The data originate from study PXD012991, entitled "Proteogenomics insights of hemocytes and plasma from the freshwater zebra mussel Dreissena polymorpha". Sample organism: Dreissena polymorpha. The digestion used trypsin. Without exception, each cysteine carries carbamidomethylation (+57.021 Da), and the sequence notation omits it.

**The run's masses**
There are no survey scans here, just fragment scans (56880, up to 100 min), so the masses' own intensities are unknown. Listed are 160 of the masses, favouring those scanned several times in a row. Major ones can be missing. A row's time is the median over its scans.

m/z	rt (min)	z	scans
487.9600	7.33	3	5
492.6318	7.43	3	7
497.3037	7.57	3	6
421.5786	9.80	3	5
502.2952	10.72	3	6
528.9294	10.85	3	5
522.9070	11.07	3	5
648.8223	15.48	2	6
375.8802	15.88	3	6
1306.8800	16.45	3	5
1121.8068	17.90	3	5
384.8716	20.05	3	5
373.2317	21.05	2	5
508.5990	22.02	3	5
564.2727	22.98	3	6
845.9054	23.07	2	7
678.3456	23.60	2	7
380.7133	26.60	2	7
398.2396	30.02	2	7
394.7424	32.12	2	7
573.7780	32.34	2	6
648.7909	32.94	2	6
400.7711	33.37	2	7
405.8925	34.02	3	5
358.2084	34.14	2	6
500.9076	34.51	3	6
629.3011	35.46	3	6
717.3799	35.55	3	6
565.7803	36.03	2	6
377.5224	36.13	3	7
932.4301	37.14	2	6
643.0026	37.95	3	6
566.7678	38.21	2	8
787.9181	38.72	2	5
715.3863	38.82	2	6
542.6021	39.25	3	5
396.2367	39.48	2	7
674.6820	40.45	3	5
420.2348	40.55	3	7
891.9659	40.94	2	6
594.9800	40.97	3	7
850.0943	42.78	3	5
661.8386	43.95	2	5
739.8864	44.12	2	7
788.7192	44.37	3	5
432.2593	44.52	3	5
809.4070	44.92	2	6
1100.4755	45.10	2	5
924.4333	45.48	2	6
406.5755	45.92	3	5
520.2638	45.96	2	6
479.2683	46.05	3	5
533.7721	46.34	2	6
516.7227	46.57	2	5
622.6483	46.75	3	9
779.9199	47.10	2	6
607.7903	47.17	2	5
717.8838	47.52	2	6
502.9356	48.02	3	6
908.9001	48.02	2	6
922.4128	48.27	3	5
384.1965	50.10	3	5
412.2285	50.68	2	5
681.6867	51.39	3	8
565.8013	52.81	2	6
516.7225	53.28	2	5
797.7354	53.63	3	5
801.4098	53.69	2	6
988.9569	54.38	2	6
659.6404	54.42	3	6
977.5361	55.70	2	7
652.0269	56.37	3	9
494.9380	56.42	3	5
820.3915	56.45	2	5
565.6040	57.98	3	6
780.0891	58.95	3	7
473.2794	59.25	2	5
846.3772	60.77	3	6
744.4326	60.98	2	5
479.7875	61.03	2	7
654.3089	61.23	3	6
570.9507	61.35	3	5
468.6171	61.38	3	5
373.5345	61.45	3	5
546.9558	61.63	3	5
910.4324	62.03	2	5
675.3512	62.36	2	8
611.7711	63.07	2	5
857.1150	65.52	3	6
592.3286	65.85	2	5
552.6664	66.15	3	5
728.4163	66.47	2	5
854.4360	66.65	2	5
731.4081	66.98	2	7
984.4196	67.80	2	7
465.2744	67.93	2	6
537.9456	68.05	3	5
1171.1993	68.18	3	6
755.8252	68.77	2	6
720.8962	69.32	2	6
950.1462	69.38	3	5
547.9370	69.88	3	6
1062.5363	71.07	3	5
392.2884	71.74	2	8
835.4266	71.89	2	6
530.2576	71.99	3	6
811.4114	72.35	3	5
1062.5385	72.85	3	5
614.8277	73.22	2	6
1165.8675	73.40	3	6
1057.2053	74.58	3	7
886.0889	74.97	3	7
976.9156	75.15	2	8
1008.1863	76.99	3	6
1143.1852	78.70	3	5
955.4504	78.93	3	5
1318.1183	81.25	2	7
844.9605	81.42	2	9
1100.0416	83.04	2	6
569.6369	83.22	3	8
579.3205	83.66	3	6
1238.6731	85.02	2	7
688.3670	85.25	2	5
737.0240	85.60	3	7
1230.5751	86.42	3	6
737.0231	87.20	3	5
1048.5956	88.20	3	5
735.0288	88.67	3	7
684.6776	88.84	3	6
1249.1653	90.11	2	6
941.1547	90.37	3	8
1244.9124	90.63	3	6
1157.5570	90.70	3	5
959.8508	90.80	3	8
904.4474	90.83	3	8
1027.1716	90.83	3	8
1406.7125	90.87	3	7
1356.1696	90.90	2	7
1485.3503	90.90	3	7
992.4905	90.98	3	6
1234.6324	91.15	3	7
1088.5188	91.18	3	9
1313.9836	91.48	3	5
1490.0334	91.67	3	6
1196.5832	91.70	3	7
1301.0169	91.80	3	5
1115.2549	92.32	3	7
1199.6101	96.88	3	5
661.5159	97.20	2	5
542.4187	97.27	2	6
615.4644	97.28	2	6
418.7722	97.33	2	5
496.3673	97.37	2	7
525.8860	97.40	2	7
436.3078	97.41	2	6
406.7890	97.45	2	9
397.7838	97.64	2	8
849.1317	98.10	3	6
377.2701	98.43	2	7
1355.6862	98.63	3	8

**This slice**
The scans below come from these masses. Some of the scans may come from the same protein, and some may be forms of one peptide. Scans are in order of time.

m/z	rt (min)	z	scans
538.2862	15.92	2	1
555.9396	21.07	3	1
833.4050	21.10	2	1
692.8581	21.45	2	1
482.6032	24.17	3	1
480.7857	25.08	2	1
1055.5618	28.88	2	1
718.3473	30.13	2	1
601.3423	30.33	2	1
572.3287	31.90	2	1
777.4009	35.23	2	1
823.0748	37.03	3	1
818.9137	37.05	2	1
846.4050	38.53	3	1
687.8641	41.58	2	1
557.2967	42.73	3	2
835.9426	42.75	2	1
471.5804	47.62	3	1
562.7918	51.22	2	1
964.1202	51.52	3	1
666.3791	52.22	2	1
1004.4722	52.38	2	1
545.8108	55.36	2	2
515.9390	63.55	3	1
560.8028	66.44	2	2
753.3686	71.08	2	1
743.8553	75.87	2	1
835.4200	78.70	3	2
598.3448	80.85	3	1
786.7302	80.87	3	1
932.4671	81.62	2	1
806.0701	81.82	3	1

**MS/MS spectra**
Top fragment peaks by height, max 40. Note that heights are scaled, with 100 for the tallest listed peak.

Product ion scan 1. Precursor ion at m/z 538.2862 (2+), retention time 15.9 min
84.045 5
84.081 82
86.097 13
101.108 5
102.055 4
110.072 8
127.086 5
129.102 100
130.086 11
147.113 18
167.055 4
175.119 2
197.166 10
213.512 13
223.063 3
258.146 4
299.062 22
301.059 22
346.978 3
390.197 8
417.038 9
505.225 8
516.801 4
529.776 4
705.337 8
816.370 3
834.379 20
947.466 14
Fragment matches: 147.113 [y1], 390.197 [y3], 505.225 [y4], 705.337 [y6], 834.379 [y7], 947.466 [y8], 129.102 [y1-18], 130.086 [y1-17], 258.146 [y2-18], 816.370 [y7-18], 101.108 [a1], 529.776 [p-17^2], 84.045 [immonium E-18], 84.081 [immonium K-17], 86.097 [immonium L/I], 102.055 [immonium E]
Hits:
1) KIESIDNEK [0.99]

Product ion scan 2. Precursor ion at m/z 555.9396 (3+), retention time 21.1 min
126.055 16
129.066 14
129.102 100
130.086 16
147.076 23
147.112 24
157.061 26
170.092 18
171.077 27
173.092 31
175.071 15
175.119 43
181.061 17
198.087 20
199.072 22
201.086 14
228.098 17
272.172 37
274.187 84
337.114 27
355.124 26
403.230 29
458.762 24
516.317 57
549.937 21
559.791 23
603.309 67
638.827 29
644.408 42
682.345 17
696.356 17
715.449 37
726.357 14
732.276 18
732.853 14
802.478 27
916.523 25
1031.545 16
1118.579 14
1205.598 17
Fragment matches: 175.119 [y1], 274.187 [y2], 403.230 [y3], 516.317 [y4], 644.408 [y5], 715.449 [y6], 802.478 [y7], 916.523 [y8], 458.762 [y8^2], 1031.545 [y9], 1118.579 [y10], 559.791 [y10^2], 603.309 [y11^2], 638.827 [y12^2], 682.345 [y13^2], 198.087 [b2-18], 199.072 [b2-17], 732.276 [b8-18], 549.937 [p-18^3], 147.076 [internal-SS-28], 157.061 [internal-SS-18], 175.071 [internal-SS]
Hits:
1) QSSSASSDNSAKLEVR [0.99]

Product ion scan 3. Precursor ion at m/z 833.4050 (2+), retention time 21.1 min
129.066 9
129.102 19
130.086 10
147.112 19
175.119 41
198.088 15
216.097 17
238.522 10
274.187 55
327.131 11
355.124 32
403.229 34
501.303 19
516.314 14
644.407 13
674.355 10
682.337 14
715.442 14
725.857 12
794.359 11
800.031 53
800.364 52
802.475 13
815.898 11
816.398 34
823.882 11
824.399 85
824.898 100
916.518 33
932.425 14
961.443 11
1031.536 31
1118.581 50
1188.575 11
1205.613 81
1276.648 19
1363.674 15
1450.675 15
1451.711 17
The same neutral mass as scan 2, at another charge and at about the same time. Recurring here: scan 2's y4, y5, y6, y7, y8, y9, y10 and y13^2.
Fragment matches: 175.119 [y1], 274.187 [y2], 403.229 [y3], 516.314 [y4], 644.407 [y5], 715.442 [y6], 802.475 [y7], 916.518 [y8], 1031.536 [y9], 1118.581 [y10], 1205.613 [y11], 1276.648 [y12], 1363.674 [y13], 682.337 [y13^2], 725.857 [y14^2], 216.097 [b2], 1188.575 [y11-17], 198.088 [b2-18], 824.399 [p-18^2], 824.898 [p-17^2]
Hits:
1) QSSSASSDNSAKLEVR [0.99]

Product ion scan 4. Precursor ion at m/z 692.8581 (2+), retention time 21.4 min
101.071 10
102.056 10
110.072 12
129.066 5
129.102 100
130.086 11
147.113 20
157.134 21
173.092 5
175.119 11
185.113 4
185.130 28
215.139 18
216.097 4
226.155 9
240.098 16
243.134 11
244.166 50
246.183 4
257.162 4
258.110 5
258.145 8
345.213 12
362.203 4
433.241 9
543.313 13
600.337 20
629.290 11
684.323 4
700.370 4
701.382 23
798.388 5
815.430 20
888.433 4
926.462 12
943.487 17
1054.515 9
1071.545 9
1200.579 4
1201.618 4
Fragment matches: 147.113 [y1], 244.166 [y2], 345.213 [y3], 543.313 [y5], 600.337 [y6], 701.382 [y7], 815.430 [y8], 943.487 [y9], 1071.545 [y10], 1200.579 [y11], 185.130 [b2], 684.323 [b6], 129.102 [y1-18], 130.086 [y1-17], 226.155 [y2-18], 798.388 [y8-17], 926.462 [y9-17], 1054.515 [y10-17], 157.134 [a2], 216.097 [internal-NT], 240.098 [internal-EQ-18], 258.110 [internal-EQ], 101.071 [immonium Q], 102.056 [immonium E]
Hits:
1) LAEQQNTGPTTPK [0.99]

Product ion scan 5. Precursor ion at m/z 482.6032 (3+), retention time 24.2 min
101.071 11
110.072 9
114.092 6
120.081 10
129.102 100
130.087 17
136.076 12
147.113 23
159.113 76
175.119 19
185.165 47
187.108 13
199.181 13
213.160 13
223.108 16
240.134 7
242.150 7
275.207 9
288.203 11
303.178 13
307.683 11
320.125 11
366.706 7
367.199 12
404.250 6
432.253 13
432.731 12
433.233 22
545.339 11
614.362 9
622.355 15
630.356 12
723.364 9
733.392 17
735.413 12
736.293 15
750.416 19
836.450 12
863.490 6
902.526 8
Fragment matches: 147.113 [y1], 404.250 [y3], 902.526 [y8], 630.356 [y11^2], 187.108 [b2], 129.102 [y1-18], 130.087 [y1-17], 159.113 [a2], 101.071 [immonium Q]
Hits:
1) SVNDKVQSAIKEK [0.90]

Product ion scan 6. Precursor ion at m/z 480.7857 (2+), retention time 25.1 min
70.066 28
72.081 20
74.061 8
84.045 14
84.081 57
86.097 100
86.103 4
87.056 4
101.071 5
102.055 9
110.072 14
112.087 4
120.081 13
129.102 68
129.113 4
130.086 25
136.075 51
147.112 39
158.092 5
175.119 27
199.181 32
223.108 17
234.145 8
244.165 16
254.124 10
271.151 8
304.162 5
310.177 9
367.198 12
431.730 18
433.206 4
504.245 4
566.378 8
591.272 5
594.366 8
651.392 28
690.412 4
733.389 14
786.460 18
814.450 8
Fragment matches: 147.112 [y1], 310.177 [y2], 367.198 [y3], 690.412 [y6], 271.151 [b2], 594.366 [b5], 651.392 [b6], 814.450 [b7], 129.102 [y1-18], 130.086 [y1-17], 254.124 [b2-17], 87.056 [a1], 566.378 [a5], 786.460 [a7], 70.066 [immonium P], 84.081 [immonium K-17], 86.097 [immonium L/I], 112.087 [immonium R-17], 129.113 [immonium R], 136.075 [immonium Y]
Hits:
1) NRPIIGYK [0.95]

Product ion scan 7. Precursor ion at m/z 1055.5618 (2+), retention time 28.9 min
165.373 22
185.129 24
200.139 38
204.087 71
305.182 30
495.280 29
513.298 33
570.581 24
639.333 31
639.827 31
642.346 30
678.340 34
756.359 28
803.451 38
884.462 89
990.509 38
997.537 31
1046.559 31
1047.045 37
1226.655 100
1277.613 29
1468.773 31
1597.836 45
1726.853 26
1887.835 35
Fragment matches: 305.182 [y3], 756.359 [y7], 997.537 [y9], 1726.853 [y15], 185.129 [b2], 513.298 [b5], 642.346 [b6], 884.462 [b8], 1226.655 [b11], 1468.773 [b13], 1597.836 [b14], 200.139 [y2-18], 990.509 [y18-17^2], 1046.559 [p-18^2], 1047.045 [p-17^2]
Hits:
1) LAAKEEELTQLKNEHASAK [0.99]

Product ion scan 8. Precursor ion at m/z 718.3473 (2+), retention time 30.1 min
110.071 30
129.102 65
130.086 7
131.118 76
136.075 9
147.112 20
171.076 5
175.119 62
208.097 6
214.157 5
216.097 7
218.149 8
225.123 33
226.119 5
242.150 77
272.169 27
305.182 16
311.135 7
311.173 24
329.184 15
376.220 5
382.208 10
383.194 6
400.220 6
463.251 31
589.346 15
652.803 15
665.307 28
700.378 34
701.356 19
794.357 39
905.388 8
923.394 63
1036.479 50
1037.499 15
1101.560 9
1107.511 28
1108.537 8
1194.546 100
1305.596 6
Fragment matches: 147.112 [y1], 218.149 [y2], 305.182 [y3], 376.220 [y4], 463.251 [y5], 665.307 [y7], 794.357 [y8], 923.394 [y9], 1036.479 [y10], 1107.511 [y11], 1194.546 [y12], 242.150 [b2], 329.184 [b3], 400.220 [b4], 129.102 [y1-18], 130.086 [y1-17], 905.388 [y9-18], 652.803 [y13-18^2], 225.123 [b2-17], 311.173 [b3-18], 382.208 [b4-18], 383.194 [b4-17], 214.157 [a2], 216.097 [internal-QS]
Hits:
1) LQSALEESDSASAK [0.99]

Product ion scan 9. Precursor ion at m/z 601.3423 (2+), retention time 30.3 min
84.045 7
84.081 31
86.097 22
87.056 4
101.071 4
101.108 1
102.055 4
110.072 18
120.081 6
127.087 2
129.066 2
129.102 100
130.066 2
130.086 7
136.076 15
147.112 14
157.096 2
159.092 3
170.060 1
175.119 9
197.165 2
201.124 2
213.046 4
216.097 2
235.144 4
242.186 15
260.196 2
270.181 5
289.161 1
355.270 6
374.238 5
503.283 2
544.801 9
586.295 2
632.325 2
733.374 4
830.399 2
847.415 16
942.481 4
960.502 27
Fragment matches: 147.112 [y1], 260.196 [y2], 374.238 [y3], 503.283 [y4], 632.325 [y5], 733.374 [y6], 847.415 [y7], 960.502 [y8], 544.801 [y9^2], 242.186 [b2], 355.270 [b3], 942.481 [b8], 129.102 [y1-18], 130.086 [y1-17], 830.399 [y7-17], 84.045 [immonium E-18], 84.081 [immonium K-17], 86.097 [immonium L/I], 87.056 [immonium N], 101.108 [immonium K], 102.055 [immonium E]
Hits:
1) LKINTEENLK [0.99]

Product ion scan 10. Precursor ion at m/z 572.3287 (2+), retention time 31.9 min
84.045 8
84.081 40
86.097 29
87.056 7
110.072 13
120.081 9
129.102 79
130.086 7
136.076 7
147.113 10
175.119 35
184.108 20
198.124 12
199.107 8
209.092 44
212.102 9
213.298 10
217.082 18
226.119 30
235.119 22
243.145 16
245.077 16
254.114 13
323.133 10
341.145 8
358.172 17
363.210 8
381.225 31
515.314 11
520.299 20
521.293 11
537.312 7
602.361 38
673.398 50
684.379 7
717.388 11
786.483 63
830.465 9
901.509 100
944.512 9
Fragment matches: 175.119 [y1], 602.361 [y5], 673.398 [y6], 786.483 [y7], 901.509 [y8], 243.145 [b2], 358.172 [b3], 226.119 [b2-17], 341.145 [b3-17], 87.056 [a1], 84.045 [immonium Q-17], 84.081 [immonium K-17], 86.097 [immonium L/I]
Hits:
1) NKDLASQIVR [0.99]

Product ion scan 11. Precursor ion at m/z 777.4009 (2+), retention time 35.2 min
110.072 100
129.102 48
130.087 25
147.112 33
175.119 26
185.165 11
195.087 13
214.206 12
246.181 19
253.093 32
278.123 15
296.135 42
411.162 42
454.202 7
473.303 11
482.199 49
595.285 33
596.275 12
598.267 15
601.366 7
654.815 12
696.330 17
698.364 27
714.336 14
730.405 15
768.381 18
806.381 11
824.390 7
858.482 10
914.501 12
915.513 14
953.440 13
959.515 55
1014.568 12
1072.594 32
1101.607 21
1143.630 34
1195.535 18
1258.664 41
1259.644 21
Fragment matches: 147.112 [y1], 246.181 [y2], 473.303 [y4], 601.366 [y5], 730.405 [y6], 959.515 [y8], 1072.594 [y9], 1143.630 [y10], 1258.664 [y11], 698.364 [y12^2], 296.135 [b3], 411.162 [b4], 482.199 [b5], 595.285 [b6], 696.330 [b7], 824.390 [b8], 953.440 [b9], 1195.535 [b11], 598.267 [b11^2], 654.815 [b12^2], 129.102 [y1-18], 130.087 [y1-17], 278.123 [b3-18], 806.381 [b8-18], 454.202 [a5], 195.087 [internal-GH], 253.093 [internal-HD], 110.072 [immonium H]
Hits:
1) TGHDALTQEQNLVK [0.99]

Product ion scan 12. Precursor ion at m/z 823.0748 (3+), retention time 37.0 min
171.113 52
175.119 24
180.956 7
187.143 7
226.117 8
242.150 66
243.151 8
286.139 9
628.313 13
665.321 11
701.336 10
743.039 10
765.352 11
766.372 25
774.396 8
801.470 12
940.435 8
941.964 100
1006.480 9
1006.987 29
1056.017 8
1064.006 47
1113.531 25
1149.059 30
Fragment matches: 175.119 [y1], 665.321 [y11^2], 765.352 [y13^2], 941.964 [y16^2], 1006.480 [y17^2], 1064.006 [y18^2], 1113.531 [y19^2], 1149.059 [y20^2], 766.372 [y20^3], 171.113 [b2], 242.150 [b3], 226.117 [internal-PQ], 286.139 [internal-AVD]
Hits:
1) AVAVDEPQKEAEAVNPEEETRR [0.90]

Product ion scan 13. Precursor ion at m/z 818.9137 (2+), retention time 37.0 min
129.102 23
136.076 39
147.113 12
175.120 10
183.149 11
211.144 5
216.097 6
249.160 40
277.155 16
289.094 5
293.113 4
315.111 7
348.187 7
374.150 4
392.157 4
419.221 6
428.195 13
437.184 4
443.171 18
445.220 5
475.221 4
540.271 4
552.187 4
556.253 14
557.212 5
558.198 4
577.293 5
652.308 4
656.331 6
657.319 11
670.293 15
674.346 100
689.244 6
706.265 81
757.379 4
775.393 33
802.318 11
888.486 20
Fragment matches: 147.113 [y1], 348.187 [y3], 419.221 [y4], 577.293 [y6], 674.346 [y7], 775.393 [y8], 888.486 [y9], 277.155 [b2], 129.102 [y1-18], 656.331 [y7-18], 657.319 [y7-17], 757.379 [y8-18], 249.160 [a2], 216.097 [internal-NT], 293.113 [internal-YE], 136.076 [immonium Y]
Hits:
1) IYENTQLTPGTANSK [0.99]

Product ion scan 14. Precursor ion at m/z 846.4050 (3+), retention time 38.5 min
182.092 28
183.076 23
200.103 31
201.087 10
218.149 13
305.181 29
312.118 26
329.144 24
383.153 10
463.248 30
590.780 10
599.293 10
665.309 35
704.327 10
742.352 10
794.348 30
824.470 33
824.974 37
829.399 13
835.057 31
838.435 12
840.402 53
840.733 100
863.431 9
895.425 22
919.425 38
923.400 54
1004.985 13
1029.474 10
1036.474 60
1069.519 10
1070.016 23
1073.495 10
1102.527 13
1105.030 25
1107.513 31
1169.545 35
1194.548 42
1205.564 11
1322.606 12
Against scan 8, this peptide measures about 1101.51 Da heavier. Shared peaks include that scan's y3, y5, y7, y8, y9, y10, y11 and y12.
Fragment matches: 218.149 [y2], 305.181 [y3], 463.248 [y5], 665.309 [y7], 794.348 [y8], 923.400 [y9], 1036.474 [y10], 1107.513 [y11], 1194.548 [y12], 1322.606 [y13], 1004.985 [y19^2], 1069.519 [y20^2], 1105.030 [y21^2], 1169.545 [y22^2], 200.103 [b2], 329.144 [b3], 182.092 [b2-18], 183.076 [b2-17], 312.118 [b3-17], 383.153 [b4-17], 599.293 [b11-18^2], 742.352 [b14-18^2], 863.431 [b16-18^2], 1029.474 [b19-17^2], 840.402 [p-18^3], 840.733 [p-17^3], 201.087 [internal-AE], 1070.016 [y20^2 13C]
Hits:
1) QAEAESSRDKLQSALEESDSASAK [0.99]

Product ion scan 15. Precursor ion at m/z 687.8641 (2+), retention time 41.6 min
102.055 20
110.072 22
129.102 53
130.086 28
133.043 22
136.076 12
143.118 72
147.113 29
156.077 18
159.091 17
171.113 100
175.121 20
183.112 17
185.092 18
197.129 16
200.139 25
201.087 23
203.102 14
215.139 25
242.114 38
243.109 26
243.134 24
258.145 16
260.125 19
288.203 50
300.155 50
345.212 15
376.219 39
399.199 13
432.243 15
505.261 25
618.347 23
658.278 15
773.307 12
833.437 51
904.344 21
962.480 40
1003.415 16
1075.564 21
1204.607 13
Fragment matches: 147.113 [y1], 376.219 [y3], 505.261 [y4], 618.347 [y5], 833.437 [y7], 962.480 [y8], 1075.564 [y9], 1204.607 [y10], 171.113 [b2], 300.155 [b3], 129.102 [y1-18], 130.086 [y1-17], 258.145 [y2-17], 143.118 [a2], 201.087 [internal-AE], 215.139 [internal-EL-28], 243.134 [internal-EL], 102.055 [immonium E]
Hits:
1) VAELESQLETQK [0.90]

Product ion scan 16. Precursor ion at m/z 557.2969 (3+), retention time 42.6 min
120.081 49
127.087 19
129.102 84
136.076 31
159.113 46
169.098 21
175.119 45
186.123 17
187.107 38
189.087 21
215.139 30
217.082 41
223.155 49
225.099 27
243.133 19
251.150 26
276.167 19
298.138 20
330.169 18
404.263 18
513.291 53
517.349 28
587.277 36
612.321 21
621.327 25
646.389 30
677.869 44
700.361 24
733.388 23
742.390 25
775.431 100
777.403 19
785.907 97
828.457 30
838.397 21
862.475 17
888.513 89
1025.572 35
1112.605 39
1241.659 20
Fragment matches: 175.119 [y1], 276.167 [y2], 404.263 [y3], 517.349 [y4], 646.389 [y5], 775.431 [y6], 888.513 [y7], 1025.572 [y8], 513.291 [y8^2], 1112.605 [y9], 1241.659 [y10], 621.327 [y10^2], 677.869 [y11^2], 742.390 [y12^2], 785.907 [y13^2], 187.107 [b2], 612.321 [y10-18^2], 733.388 [y12-18^2], 169.098 [b2-18], 298.138 [b3-18], 159.113 [a2], 189.087 [internal-SE-28], 215.139 [internal-EL-28], 217.082 [internal-SE], 223.155 [internal-HI-28], 225.099 [internal-SH], 243.133 [internal-EL], 251.150 [internal-HI], 330.169 [internal-SEL]
Hits:
1) VSELESHIEELKTR [0.99]

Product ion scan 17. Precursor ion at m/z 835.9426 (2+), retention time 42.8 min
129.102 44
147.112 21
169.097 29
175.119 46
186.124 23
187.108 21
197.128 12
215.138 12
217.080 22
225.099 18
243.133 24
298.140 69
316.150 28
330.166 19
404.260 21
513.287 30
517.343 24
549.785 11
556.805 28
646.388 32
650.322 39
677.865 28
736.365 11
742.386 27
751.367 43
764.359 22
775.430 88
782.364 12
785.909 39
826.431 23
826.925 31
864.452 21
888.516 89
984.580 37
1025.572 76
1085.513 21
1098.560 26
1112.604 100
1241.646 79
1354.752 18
Fragment matches: 175.119 [y1], 404.260 [y3], 517.343 [y4], 646.388 [y5], 775.430 [y6], 888.516 [y7], 1025.572 [y8], 513.287 [y8^2], 1112.604 [y9], 556.805 [y9^2], 1241.646 [y10], 677.865 [y11^2], 742.386 [y12^2], 785.909 [y13^2], 187.108 [b2], 316.150 [b3], 782.364 [b7], 169.097 [b2-18], 298.140 [b3-18], 764.359 [b7-18], 826.431 [p-18^2], 826.925 [p-17^2], 215.138 [internal-EL-28], 217.080 [internal-SE], 225.099 [internal-SH], 243.133 [internal-EL], 330.166 [internal-SEL]
Hits:
1) VSELESHIEELKTR as its M+1 isotope [0.99]

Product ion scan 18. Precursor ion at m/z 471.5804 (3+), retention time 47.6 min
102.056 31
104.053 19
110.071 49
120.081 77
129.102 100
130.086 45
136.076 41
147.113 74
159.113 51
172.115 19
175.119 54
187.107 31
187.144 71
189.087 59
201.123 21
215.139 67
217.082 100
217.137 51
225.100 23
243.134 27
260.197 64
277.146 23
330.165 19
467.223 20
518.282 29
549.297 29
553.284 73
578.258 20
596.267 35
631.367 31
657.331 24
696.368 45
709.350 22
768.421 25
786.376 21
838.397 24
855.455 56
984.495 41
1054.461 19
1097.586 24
Compared with scan 16, the neutral mass is about 257.15 Da lighter. The peaks in common include that scan's b2. Moved by the same mass: that scan's y3 to 147.113 (y1 here), y4 to 260.197 (y2 here), y6 to 518.282 (y4 here), y7 to 631.367 (y5 here), y8 to 768.421 (y6 here).
Fragment matches: 147.113 [y1], 260.197 [y2], 518.282 [y4], 631.367 [y5], 768.421 [y6], 855.455 [y7], 984.495 [y8], 1097.586 [y9], 549.297 [y9^2], 657.331 [y11^2], 187.107 [b2], 129.102 [y1-18], 130.086 [y1-17], 159.113 [a2], 330.165 [internal-SEL], 467.223 [internal-LESH], 102.056 [immonium E], 110.071 [immonium H]
Hits:
1) VSELESHIEELK [0.99]

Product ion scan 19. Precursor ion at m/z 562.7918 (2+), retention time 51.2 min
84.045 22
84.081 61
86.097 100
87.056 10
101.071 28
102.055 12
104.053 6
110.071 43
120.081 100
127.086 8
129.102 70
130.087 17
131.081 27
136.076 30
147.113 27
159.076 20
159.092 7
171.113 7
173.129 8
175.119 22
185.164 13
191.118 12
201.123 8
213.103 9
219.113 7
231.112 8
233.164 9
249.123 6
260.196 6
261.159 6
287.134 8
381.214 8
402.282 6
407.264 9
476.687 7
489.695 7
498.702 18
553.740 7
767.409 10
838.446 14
Fragment matches: 147.113 [y1], 260.196 [y2], 407.264 [y3], 767.409 [y6], 838.446 [y7], 159.076 [b2], 287.134 [b3], 129.102 [y1-18], 130.087 [y1-17], 131.081 [a2], 173.129 [internal-SL-28], 201.123 [internal-SL], 233.164 [internal-LF-28], 261.159 [internal-LF], 84.045 [immonium Q-17], 84.081 [immonium K-17], 86.097 [immonium L/I], 101.071 [immonium Q], 120.081 [immonium F]
Hits:
1) SAQACSLFLK [0.99]

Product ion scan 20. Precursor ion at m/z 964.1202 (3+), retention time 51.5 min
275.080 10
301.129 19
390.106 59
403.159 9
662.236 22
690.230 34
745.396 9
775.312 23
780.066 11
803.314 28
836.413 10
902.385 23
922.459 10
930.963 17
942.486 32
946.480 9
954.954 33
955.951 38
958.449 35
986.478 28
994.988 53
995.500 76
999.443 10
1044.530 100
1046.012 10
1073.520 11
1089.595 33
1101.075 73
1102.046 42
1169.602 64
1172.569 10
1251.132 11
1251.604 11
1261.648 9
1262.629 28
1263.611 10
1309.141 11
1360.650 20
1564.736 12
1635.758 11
Fragment matches: 1089.595 [y9], 745.396 [y12^2], 930.963 [y15^2], 994.988 [y16^2], 1044.530 [y17^2], 1101.075 [y18^2], 1169.602 [y19^2], 1251.132 [y20^2], 275.080 [b2], 390.106 [b3], 690.230 [b5], 803.314 [b6], 902.385 [b7], 922.459 [y15-17^2], 986.478 [y16-17^2], 662.236 [a5], 958.449 [p-17^3], 301.129 [internal-YH]
Hits:
1) CNDYHLVQQNEREDNQLYIVSPR [0.90]

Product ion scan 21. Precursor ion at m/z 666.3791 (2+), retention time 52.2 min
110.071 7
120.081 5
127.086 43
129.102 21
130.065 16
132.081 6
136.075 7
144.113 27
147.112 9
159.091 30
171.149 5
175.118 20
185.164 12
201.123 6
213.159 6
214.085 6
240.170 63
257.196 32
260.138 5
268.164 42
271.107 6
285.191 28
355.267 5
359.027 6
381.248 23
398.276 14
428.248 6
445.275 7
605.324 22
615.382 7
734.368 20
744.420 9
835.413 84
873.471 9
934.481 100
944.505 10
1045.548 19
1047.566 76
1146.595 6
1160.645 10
Fragment matches: 147.112 [y1], 934.481 [y8], 1047.566 [y9], 285.191 [b3], 398.276 [b4], 129.102 [y1-18], 268.164 [b3-17], 381.248 [b4-17], 257.196 [a3]
Hits:
1) KGVLNCLMIGVK [0.45]
Probably mixed in: WTTAEEAVQGIK (2+), giving 445.275 [y4], 615.382 [y6], 744.420 [y7], 873.471 [y8], 944.505 [y9], 1045.548 [y10], 1146.595 [y11]

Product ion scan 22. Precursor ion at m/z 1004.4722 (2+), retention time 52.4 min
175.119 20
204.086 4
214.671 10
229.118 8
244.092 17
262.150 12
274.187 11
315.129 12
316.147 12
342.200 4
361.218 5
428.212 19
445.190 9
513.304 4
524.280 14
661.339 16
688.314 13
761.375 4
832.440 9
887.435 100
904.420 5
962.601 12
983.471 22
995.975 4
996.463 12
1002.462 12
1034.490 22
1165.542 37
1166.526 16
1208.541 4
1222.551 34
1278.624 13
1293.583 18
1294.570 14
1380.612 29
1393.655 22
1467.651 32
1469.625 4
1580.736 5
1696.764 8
Fragment matches: 175.119 [y1], 262.150 [y2], 361.218 [y3], 524.280 [y4], 661.339 [y5], 887.435 [y7], 1002.462 [y8], 1165.542 [y9], 1222.551 [y10], 1293.583 [y11], 1380.612 [y12], 1467.651 [y13], 1580.736 [y14], 428.212 [b4], 229.118 [internal-DL], 244.092 [internal-QD], 315.129 [internal-AQD], 316.147 [internal-DLS]
Hits:
1) LAQDLSSAGYDPEHYVSR [0.99]

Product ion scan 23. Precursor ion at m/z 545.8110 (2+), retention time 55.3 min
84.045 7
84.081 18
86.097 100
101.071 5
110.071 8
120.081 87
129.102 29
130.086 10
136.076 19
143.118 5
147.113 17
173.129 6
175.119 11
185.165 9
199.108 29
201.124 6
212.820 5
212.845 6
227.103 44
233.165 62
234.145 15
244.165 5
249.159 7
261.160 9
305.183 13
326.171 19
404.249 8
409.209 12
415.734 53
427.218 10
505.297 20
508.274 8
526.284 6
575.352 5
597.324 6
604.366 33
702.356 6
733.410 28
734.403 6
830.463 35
Fragment matches: 147.113 [y1], 234.145 [y2], 305.183 [y3], 404.249 [y4], 505.297 [y5], 604.366 [y6], 733.410 [y7], 830.463 [y8], 415.734 [y8^2], 261.160 [b2], 129.102 [y1-18], 130.086 [y1-17], 233.165 [a2], 173.129 [internal-VT-28], 199.108 [internal-PE-28], 201.124 [internal-VT], 227.103 [internal-PE], 326.171 [internal-PEV], 427.218 [internal-PEVT], 526.284 [internal-PEVTV], 597.324 [internal-PEVTVA], 84.045 [immonium E-18], 84.081 [immonium K-17], 86.097 [immonium L/I], 120.081 [immonium F]
Hits:
1) LFPEVTVASK [0.99]

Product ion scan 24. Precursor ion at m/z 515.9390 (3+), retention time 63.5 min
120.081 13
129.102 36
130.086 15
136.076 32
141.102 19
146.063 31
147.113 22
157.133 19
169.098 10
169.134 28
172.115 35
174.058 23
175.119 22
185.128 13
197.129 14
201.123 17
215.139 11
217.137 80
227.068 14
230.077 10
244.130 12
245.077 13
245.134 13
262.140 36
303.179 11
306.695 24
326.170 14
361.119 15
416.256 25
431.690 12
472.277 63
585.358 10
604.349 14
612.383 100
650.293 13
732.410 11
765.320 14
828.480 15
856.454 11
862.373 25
Fragment matches: 147.113 [y1], 262.140 [y2], 472.277 [y4], 585.358 [y5], 828.480 [y7], 245.134 [b2], 129.102 [y1-18], 130.086 [y1-17], 244.130 [y2-18], 217.137 [a2], 326.170 [internal-PID], 361.119 [internal-MDN]
Hits:
1) MLMDNIDKIPIDK [0.99]

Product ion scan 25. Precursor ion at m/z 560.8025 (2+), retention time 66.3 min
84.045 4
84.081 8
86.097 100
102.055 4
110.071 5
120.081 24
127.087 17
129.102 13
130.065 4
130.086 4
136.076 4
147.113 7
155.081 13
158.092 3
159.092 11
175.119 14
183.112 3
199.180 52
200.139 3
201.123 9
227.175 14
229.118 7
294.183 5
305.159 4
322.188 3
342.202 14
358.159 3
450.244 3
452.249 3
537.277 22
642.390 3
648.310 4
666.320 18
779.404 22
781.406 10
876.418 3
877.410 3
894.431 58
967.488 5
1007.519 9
Fragment matches: 175.119 [y1], 322.188 [y2], 450.244 [y3], 537.277 [y4], 666.320 [y5], 779.404 [y6], 894.431 [y7], 1007.519 [y8], 227.175 [b2], 342.202 [b3], 158.092 [y1-17], 305.159 [y2-17], 648.310 [y5-18], 876.418 [y7-18], 877.410 [y7-17], 781.406 [b7-18], 199.180 [a2], 201.123 [internal-LD-28], 229.118 [internal-LD], 358.159 [internal-DLE], 84.045 [immonium E-18], 86.097 [immonium L/I], 102.055 [immonium E], 120.081 [immonium F]
Hits:
1) LLDLESQFR [0.99]

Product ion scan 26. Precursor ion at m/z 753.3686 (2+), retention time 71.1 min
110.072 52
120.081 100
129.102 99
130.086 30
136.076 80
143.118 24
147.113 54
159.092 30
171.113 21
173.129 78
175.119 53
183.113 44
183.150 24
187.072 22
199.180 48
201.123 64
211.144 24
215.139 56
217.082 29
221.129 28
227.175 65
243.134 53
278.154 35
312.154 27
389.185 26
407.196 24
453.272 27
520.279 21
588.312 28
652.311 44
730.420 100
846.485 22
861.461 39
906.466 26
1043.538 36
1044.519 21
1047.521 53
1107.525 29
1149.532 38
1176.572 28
Fragment matches: 147.113 [y1], 278.154 [y2], 407.196 [y3], 520.279 [y4], 730.420 [y6], 861.461 [y7], 1047.521 [y9], 1176.572 [y10], 201.123 [b2], 129.102 [y1-18], 130.086 [y1-17], 389.185 [y3-18], 183.113 [b2-18], 312.154 [b3-18], 173.129 [a2], 453.272 [internal-PLLE]
Hits:
1) LSEEGEMPLLEMK [0.99]

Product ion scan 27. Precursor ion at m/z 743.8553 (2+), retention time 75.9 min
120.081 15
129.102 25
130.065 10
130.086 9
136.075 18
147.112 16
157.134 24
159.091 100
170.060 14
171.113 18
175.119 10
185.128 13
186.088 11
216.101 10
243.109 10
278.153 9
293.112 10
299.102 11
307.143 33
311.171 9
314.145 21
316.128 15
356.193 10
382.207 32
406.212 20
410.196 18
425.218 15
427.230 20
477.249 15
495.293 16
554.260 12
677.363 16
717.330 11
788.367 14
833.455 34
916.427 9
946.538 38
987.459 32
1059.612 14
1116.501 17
Fragment matches: 147.112 [y1], 278.153 [y2], 425.218 [y3], 554.260 [y4], 717.330 [y5], 788.367 [y6], 916.427 [y7], 987.459 [y8], 1116.501 [y9], 185.128 [b2], 129.102 [y1-18], 130.086 [y1-17], 157.134 [a2], 293.112 [internal-YE], 316.128 [internal-WE], 120.081 [immonium F], 136.075 [immonium Y], 159.091 [immonium W]
Hits:
1) ALWEAQAYEFMK [0.99]
Probably mixed in: LGANAILGVSLAVCK (2+), giving 171.113 [b2], 307.143 [y2], 356.193 [b4], 406.212 [y3], 427.230 [b5], 477.249 [y4], 677.363 [y6], 833.455 [y8], 946.538 [y9]

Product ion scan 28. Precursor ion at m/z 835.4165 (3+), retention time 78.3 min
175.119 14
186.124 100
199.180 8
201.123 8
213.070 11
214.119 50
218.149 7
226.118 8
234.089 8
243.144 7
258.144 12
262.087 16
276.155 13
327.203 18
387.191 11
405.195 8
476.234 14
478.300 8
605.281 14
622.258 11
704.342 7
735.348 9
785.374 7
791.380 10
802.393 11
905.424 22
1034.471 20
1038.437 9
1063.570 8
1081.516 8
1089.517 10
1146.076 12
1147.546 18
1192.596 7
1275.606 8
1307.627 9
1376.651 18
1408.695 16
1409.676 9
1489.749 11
Fragment matches: 276.155 [y2], 405.195 [y3], 476.234 [y4], 605.281 [y5], 704.342 [y6], 791.380 [y7], 905.424 [y8], 1034.471 [y9], 1147.546 [y10], 1275.606 [y11], 1376.651 [y12], 1489.749 [y13], 1089.517 [y19^2], 1146.076 [y20^2], 214.119 [b2], 327.203 [b3], 258.144 [y2-18], 387.191 [y3-18], 186.124 [a2], 201.123 [internal-LS], 243.144 [internal-NK]
Hits:
1) NVLSETENKLTQLENSVEAEEK [0.99]

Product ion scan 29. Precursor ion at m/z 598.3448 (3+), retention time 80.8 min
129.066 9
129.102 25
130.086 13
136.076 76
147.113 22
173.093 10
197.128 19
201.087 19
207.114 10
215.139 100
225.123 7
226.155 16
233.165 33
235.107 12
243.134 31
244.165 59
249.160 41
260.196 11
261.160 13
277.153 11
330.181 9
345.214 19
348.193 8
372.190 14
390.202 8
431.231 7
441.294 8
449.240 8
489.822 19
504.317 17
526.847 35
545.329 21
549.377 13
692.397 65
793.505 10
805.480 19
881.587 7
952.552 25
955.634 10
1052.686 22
Fragment matches: 147.113 [y1], 260.196 [y2], 504.317 [y4], 955.634 [y8], 1052.686 [y9], 526.847 [y9^2], 277.153 [b2], 348.193 [b3], 129.102 [y1-18], 130.086 [y1-17], 330.181 [b3-18], 249.160 [a2], 549.377 [internal-PPKLL], 136.076 [immonium Y]
Hits:
1) LYAEFDPPKLLPFLK as its M+2 isotope [0.99]

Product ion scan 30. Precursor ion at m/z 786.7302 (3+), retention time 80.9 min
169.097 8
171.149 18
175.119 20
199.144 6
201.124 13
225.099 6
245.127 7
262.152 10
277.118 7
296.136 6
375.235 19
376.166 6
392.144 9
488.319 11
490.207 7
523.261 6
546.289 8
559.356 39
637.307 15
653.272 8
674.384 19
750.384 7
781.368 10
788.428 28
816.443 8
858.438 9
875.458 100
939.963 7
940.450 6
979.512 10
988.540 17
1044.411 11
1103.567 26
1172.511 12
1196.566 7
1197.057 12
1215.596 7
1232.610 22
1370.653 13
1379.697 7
Fragment matches: 175.119 [y1], 375.235 [y3], 488.319 [y4], 559.356 [y5], 674.384 [y6], 788.428 [y7], 875.458 [y8], 988.540 [y9], 1103.567 [y10], 1232.610 [y11], 199.144 [b2], 816.443 [b7], 979.512 [b8], 1370.653 [b11], 858.438 [y8-17], 1215.596 [y11-17], 171.149 [a2], 201.124 [internal-IS], 245.127 [internal-PF], 277.118 [internal-FE], 376.166 [internal-PFM], 392.144 [internal-FED], 653.272 [internal-PFMNY]
Hits:
1) VVKPFMNYFEDISNDALSIR [0.99]

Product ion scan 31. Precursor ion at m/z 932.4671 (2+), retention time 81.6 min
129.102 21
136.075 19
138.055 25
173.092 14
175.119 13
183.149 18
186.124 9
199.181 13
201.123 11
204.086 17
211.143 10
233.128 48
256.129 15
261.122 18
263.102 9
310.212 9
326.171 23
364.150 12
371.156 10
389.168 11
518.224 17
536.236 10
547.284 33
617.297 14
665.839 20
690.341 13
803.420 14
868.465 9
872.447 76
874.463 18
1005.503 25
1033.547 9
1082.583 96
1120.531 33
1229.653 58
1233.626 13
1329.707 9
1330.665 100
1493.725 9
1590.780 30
Fragment matches: 175.119 [y1], 690.341 [y6], 803.420 [y7], 874.463 [y8], 1005.503 [y9], 1120.531 [y10], 1330.665 [y12], 665.839 [y12^2], 1493.725 [y13], 1590.780 [y14], 256.129 [b3-18], 326.171 [internal-PLD], 136.075 [immonium Y]
Hits:
1) SSVPYPLDMALEEVGTR [0.90]

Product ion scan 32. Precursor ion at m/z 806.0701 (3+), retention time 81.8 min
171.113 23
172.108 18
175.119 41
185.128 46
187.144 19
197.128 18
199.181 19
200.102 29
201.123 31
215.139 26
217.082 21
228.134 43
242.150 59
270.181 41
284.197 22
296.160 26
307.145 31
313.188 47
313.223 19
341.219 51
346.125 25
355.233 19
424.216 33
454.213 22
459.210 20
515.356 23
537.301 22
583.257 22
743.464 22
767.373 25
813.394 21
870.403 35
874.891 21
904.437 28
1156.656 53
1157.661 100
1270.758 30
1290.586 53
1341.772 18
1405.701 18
Fragment matches: 307.145 [y2], 454.213 [y3], 583.257 [y4], 767.373 [y6], 904.437 [y7], 1290.586 [y11], 874.891 [y15^2], 200.102 [b2], 313.188 [b3], 296.160 [b3-17], 424.216 [b4-17], 537.301 [b5-17], 172.108 [a2], 346.125 [internal-TDE], 355.233 [internal-LQL], 459.210 [internal-ITDE]
Hits:
1) QALQLITDELGDVDHAIEFCK as its M+1 isotope [0.90]

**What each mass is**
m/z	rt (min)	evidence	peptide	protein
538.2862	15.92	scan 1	KIESIDNEK	Uncharacterized protein (A0A9D4QX75)
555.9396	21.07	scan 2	QSSSASSDNSAKLEVR	Uncharacterized protein (A0A9D4QX75)
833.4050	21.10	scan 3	QSSSASSDNSAKLEVR	Uncharacterized protein (A0A9D4QX75)
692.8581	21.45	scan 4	LAEQQNTGPTTPK	Exocyst complex component 8 (A0A9D4GQI3)
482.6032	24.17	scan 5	SVNDKVQSAIKEK	Uncharacterized protein (A0A9D4QX75)
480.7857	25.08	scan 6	NRPIIGYK	Phosphofurin acidic cluster sorting protein 2 (A0A9D4QWE5)
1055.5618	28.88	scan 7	LAAKEEELTQLKNEHASAK	Uncharacterized protein (A0A9D4QX75)
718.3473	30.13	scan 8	LQSALEESDSASAK	Uncharacterized protein (A0A9D4QX75)
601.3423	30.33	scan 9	LKINTEENLK	Uncharacterized protein (A0A9D4QX75)
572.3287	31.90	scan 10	NKDLASQIVR	Uncharacterized protein (A0A9D4QX75)
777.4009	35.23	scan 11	TGHDALTQEQNLVK	Uncharacterized protein (A0A9D4QX75)
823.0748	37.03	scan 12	AVAVDEPQKEAEAVNPEEETRR	Exocyst complex component 8 (A0A9D4GQI3)
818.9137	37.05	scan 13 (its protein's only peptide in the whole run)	IYENTQLTPGTANSK	Uncharacterized protein (A0A9D4R526) (rests on one peptide)
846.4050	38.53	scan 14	QAEAESSRDKLQSALEESDSASAK	Uncharacterized protein (A0A9D4QX75)
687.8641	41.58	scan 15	VAELESQLETQK	Uncharacterized protein (A0A9D4QX75)
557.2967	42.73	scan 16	VSELESHIEELKTR	Uncharacterized protein (A0A9D4QX75)
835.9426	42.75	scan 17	VSELESHIEELKTR as its M+1 isotope	Uncharacterized protein (A0A9D4QX75)
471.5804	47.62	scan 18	VSELESHIEELK	Uncharacterized protein (A0A9D4QX75)
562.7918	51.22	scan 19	SAQACSLFLK	Exocyst complex component 8 (A0A9D4GQI3)
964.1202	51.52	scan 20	CNDYHLVQQNEREDNQLYIVSPR	Vacuolar protein sorting-associated protein 41 homolog (A0A9D4C4Y4)
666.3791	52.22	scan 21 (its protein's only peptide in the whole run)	KGVLNCLMIGVK (only a guess)	Mab-21-like HhH/H2TH-like domain-containing protein (A0A9D4CDF9), if the peptide is right (rests on one peptide)
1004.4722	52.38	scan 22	LAQDLSSAGYDPEHYVSR	Exocyst complex component 8 (A0A9D4GQI3)
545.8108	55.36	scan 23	LFPEVTVASK	Uncharacterized protein (A0A9D4QX75)
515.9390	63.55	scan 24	MLMDNIDKIPIDK	Vacuolar protein sorting-associated protein 41 homolog (A0A9D4C4Y4)
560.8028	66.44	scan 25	LLDLESQFR	Uncharacterized protein (A0A9D4QX75)
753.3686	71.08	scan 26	LSEEGEMPLLEMK	Exocyst complex component 8 (A0A9D4GQI3)
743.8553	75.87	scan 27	ALWEAQAYEFMK	Vacuolar protein sorting-associated protein 41 homolog (A0A9D4C4Y4)
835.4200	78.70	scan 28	NVLSETENKLTQLENSVEAEEK	Uncharacterized protein (A0A9D4QX75)
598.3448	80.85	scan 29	LYAEFDPPKLLPFLK as its M+2 isotope	Vacuolar protein sorting-associated protein 41 homolog (A0A9D4C4Y4)
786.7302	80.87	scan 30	VVKPFMNYFEDISNDALSIR	Vacuolar protein sorting-associated protein 41 homolog (A0A9D4C4Y4)
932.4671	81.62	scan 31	SSVPYPLDMALEEVGTR	Vacuolar protein sorting-associated protein 41 homolog (A0A9D4C4Y4)
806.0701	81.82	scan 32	QALQLITDELGDVDHAIEFCK as its M+1 isotope	Vacuolar protein sorting-associated protein 41 homolog (A0A9D4C4Y4)

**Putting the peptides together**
- Scans 1, 2, 3, 5, 7, 8, 9, 10, 11, 14, 15, 16, 17, 18, 23, 25 and 28: 15 peptides of Uncharacterized protein (DPMN_088340, A0A9D4QX75). These scans cover residues 486-495, 500-508, 587-598, 621-633, 655-664, 687-740, 750-771, 777-795, 808-816, 874-883 and 890-903 of its 955 residues.
- Scans 4, 12, 19, 22 and 26: 5 peptides of Exocyst complex component 8 (DPMN_123023, A0A9D4GQI3). These scans cover residues 6-36, 102-123, 263-275 and 391-400 of its 684 residues.
- Scans 20, 24, 27, 29, 30, 31 and 32: 7 peptides of Vacuolar protein sorting-associated protein 41 homolog (DPMN_060078, A0A9D4C4Y4). These scans cover residues 324-343, 350-372, 447-458, 590-602, 639-670 and 688-708 of its 868 residues.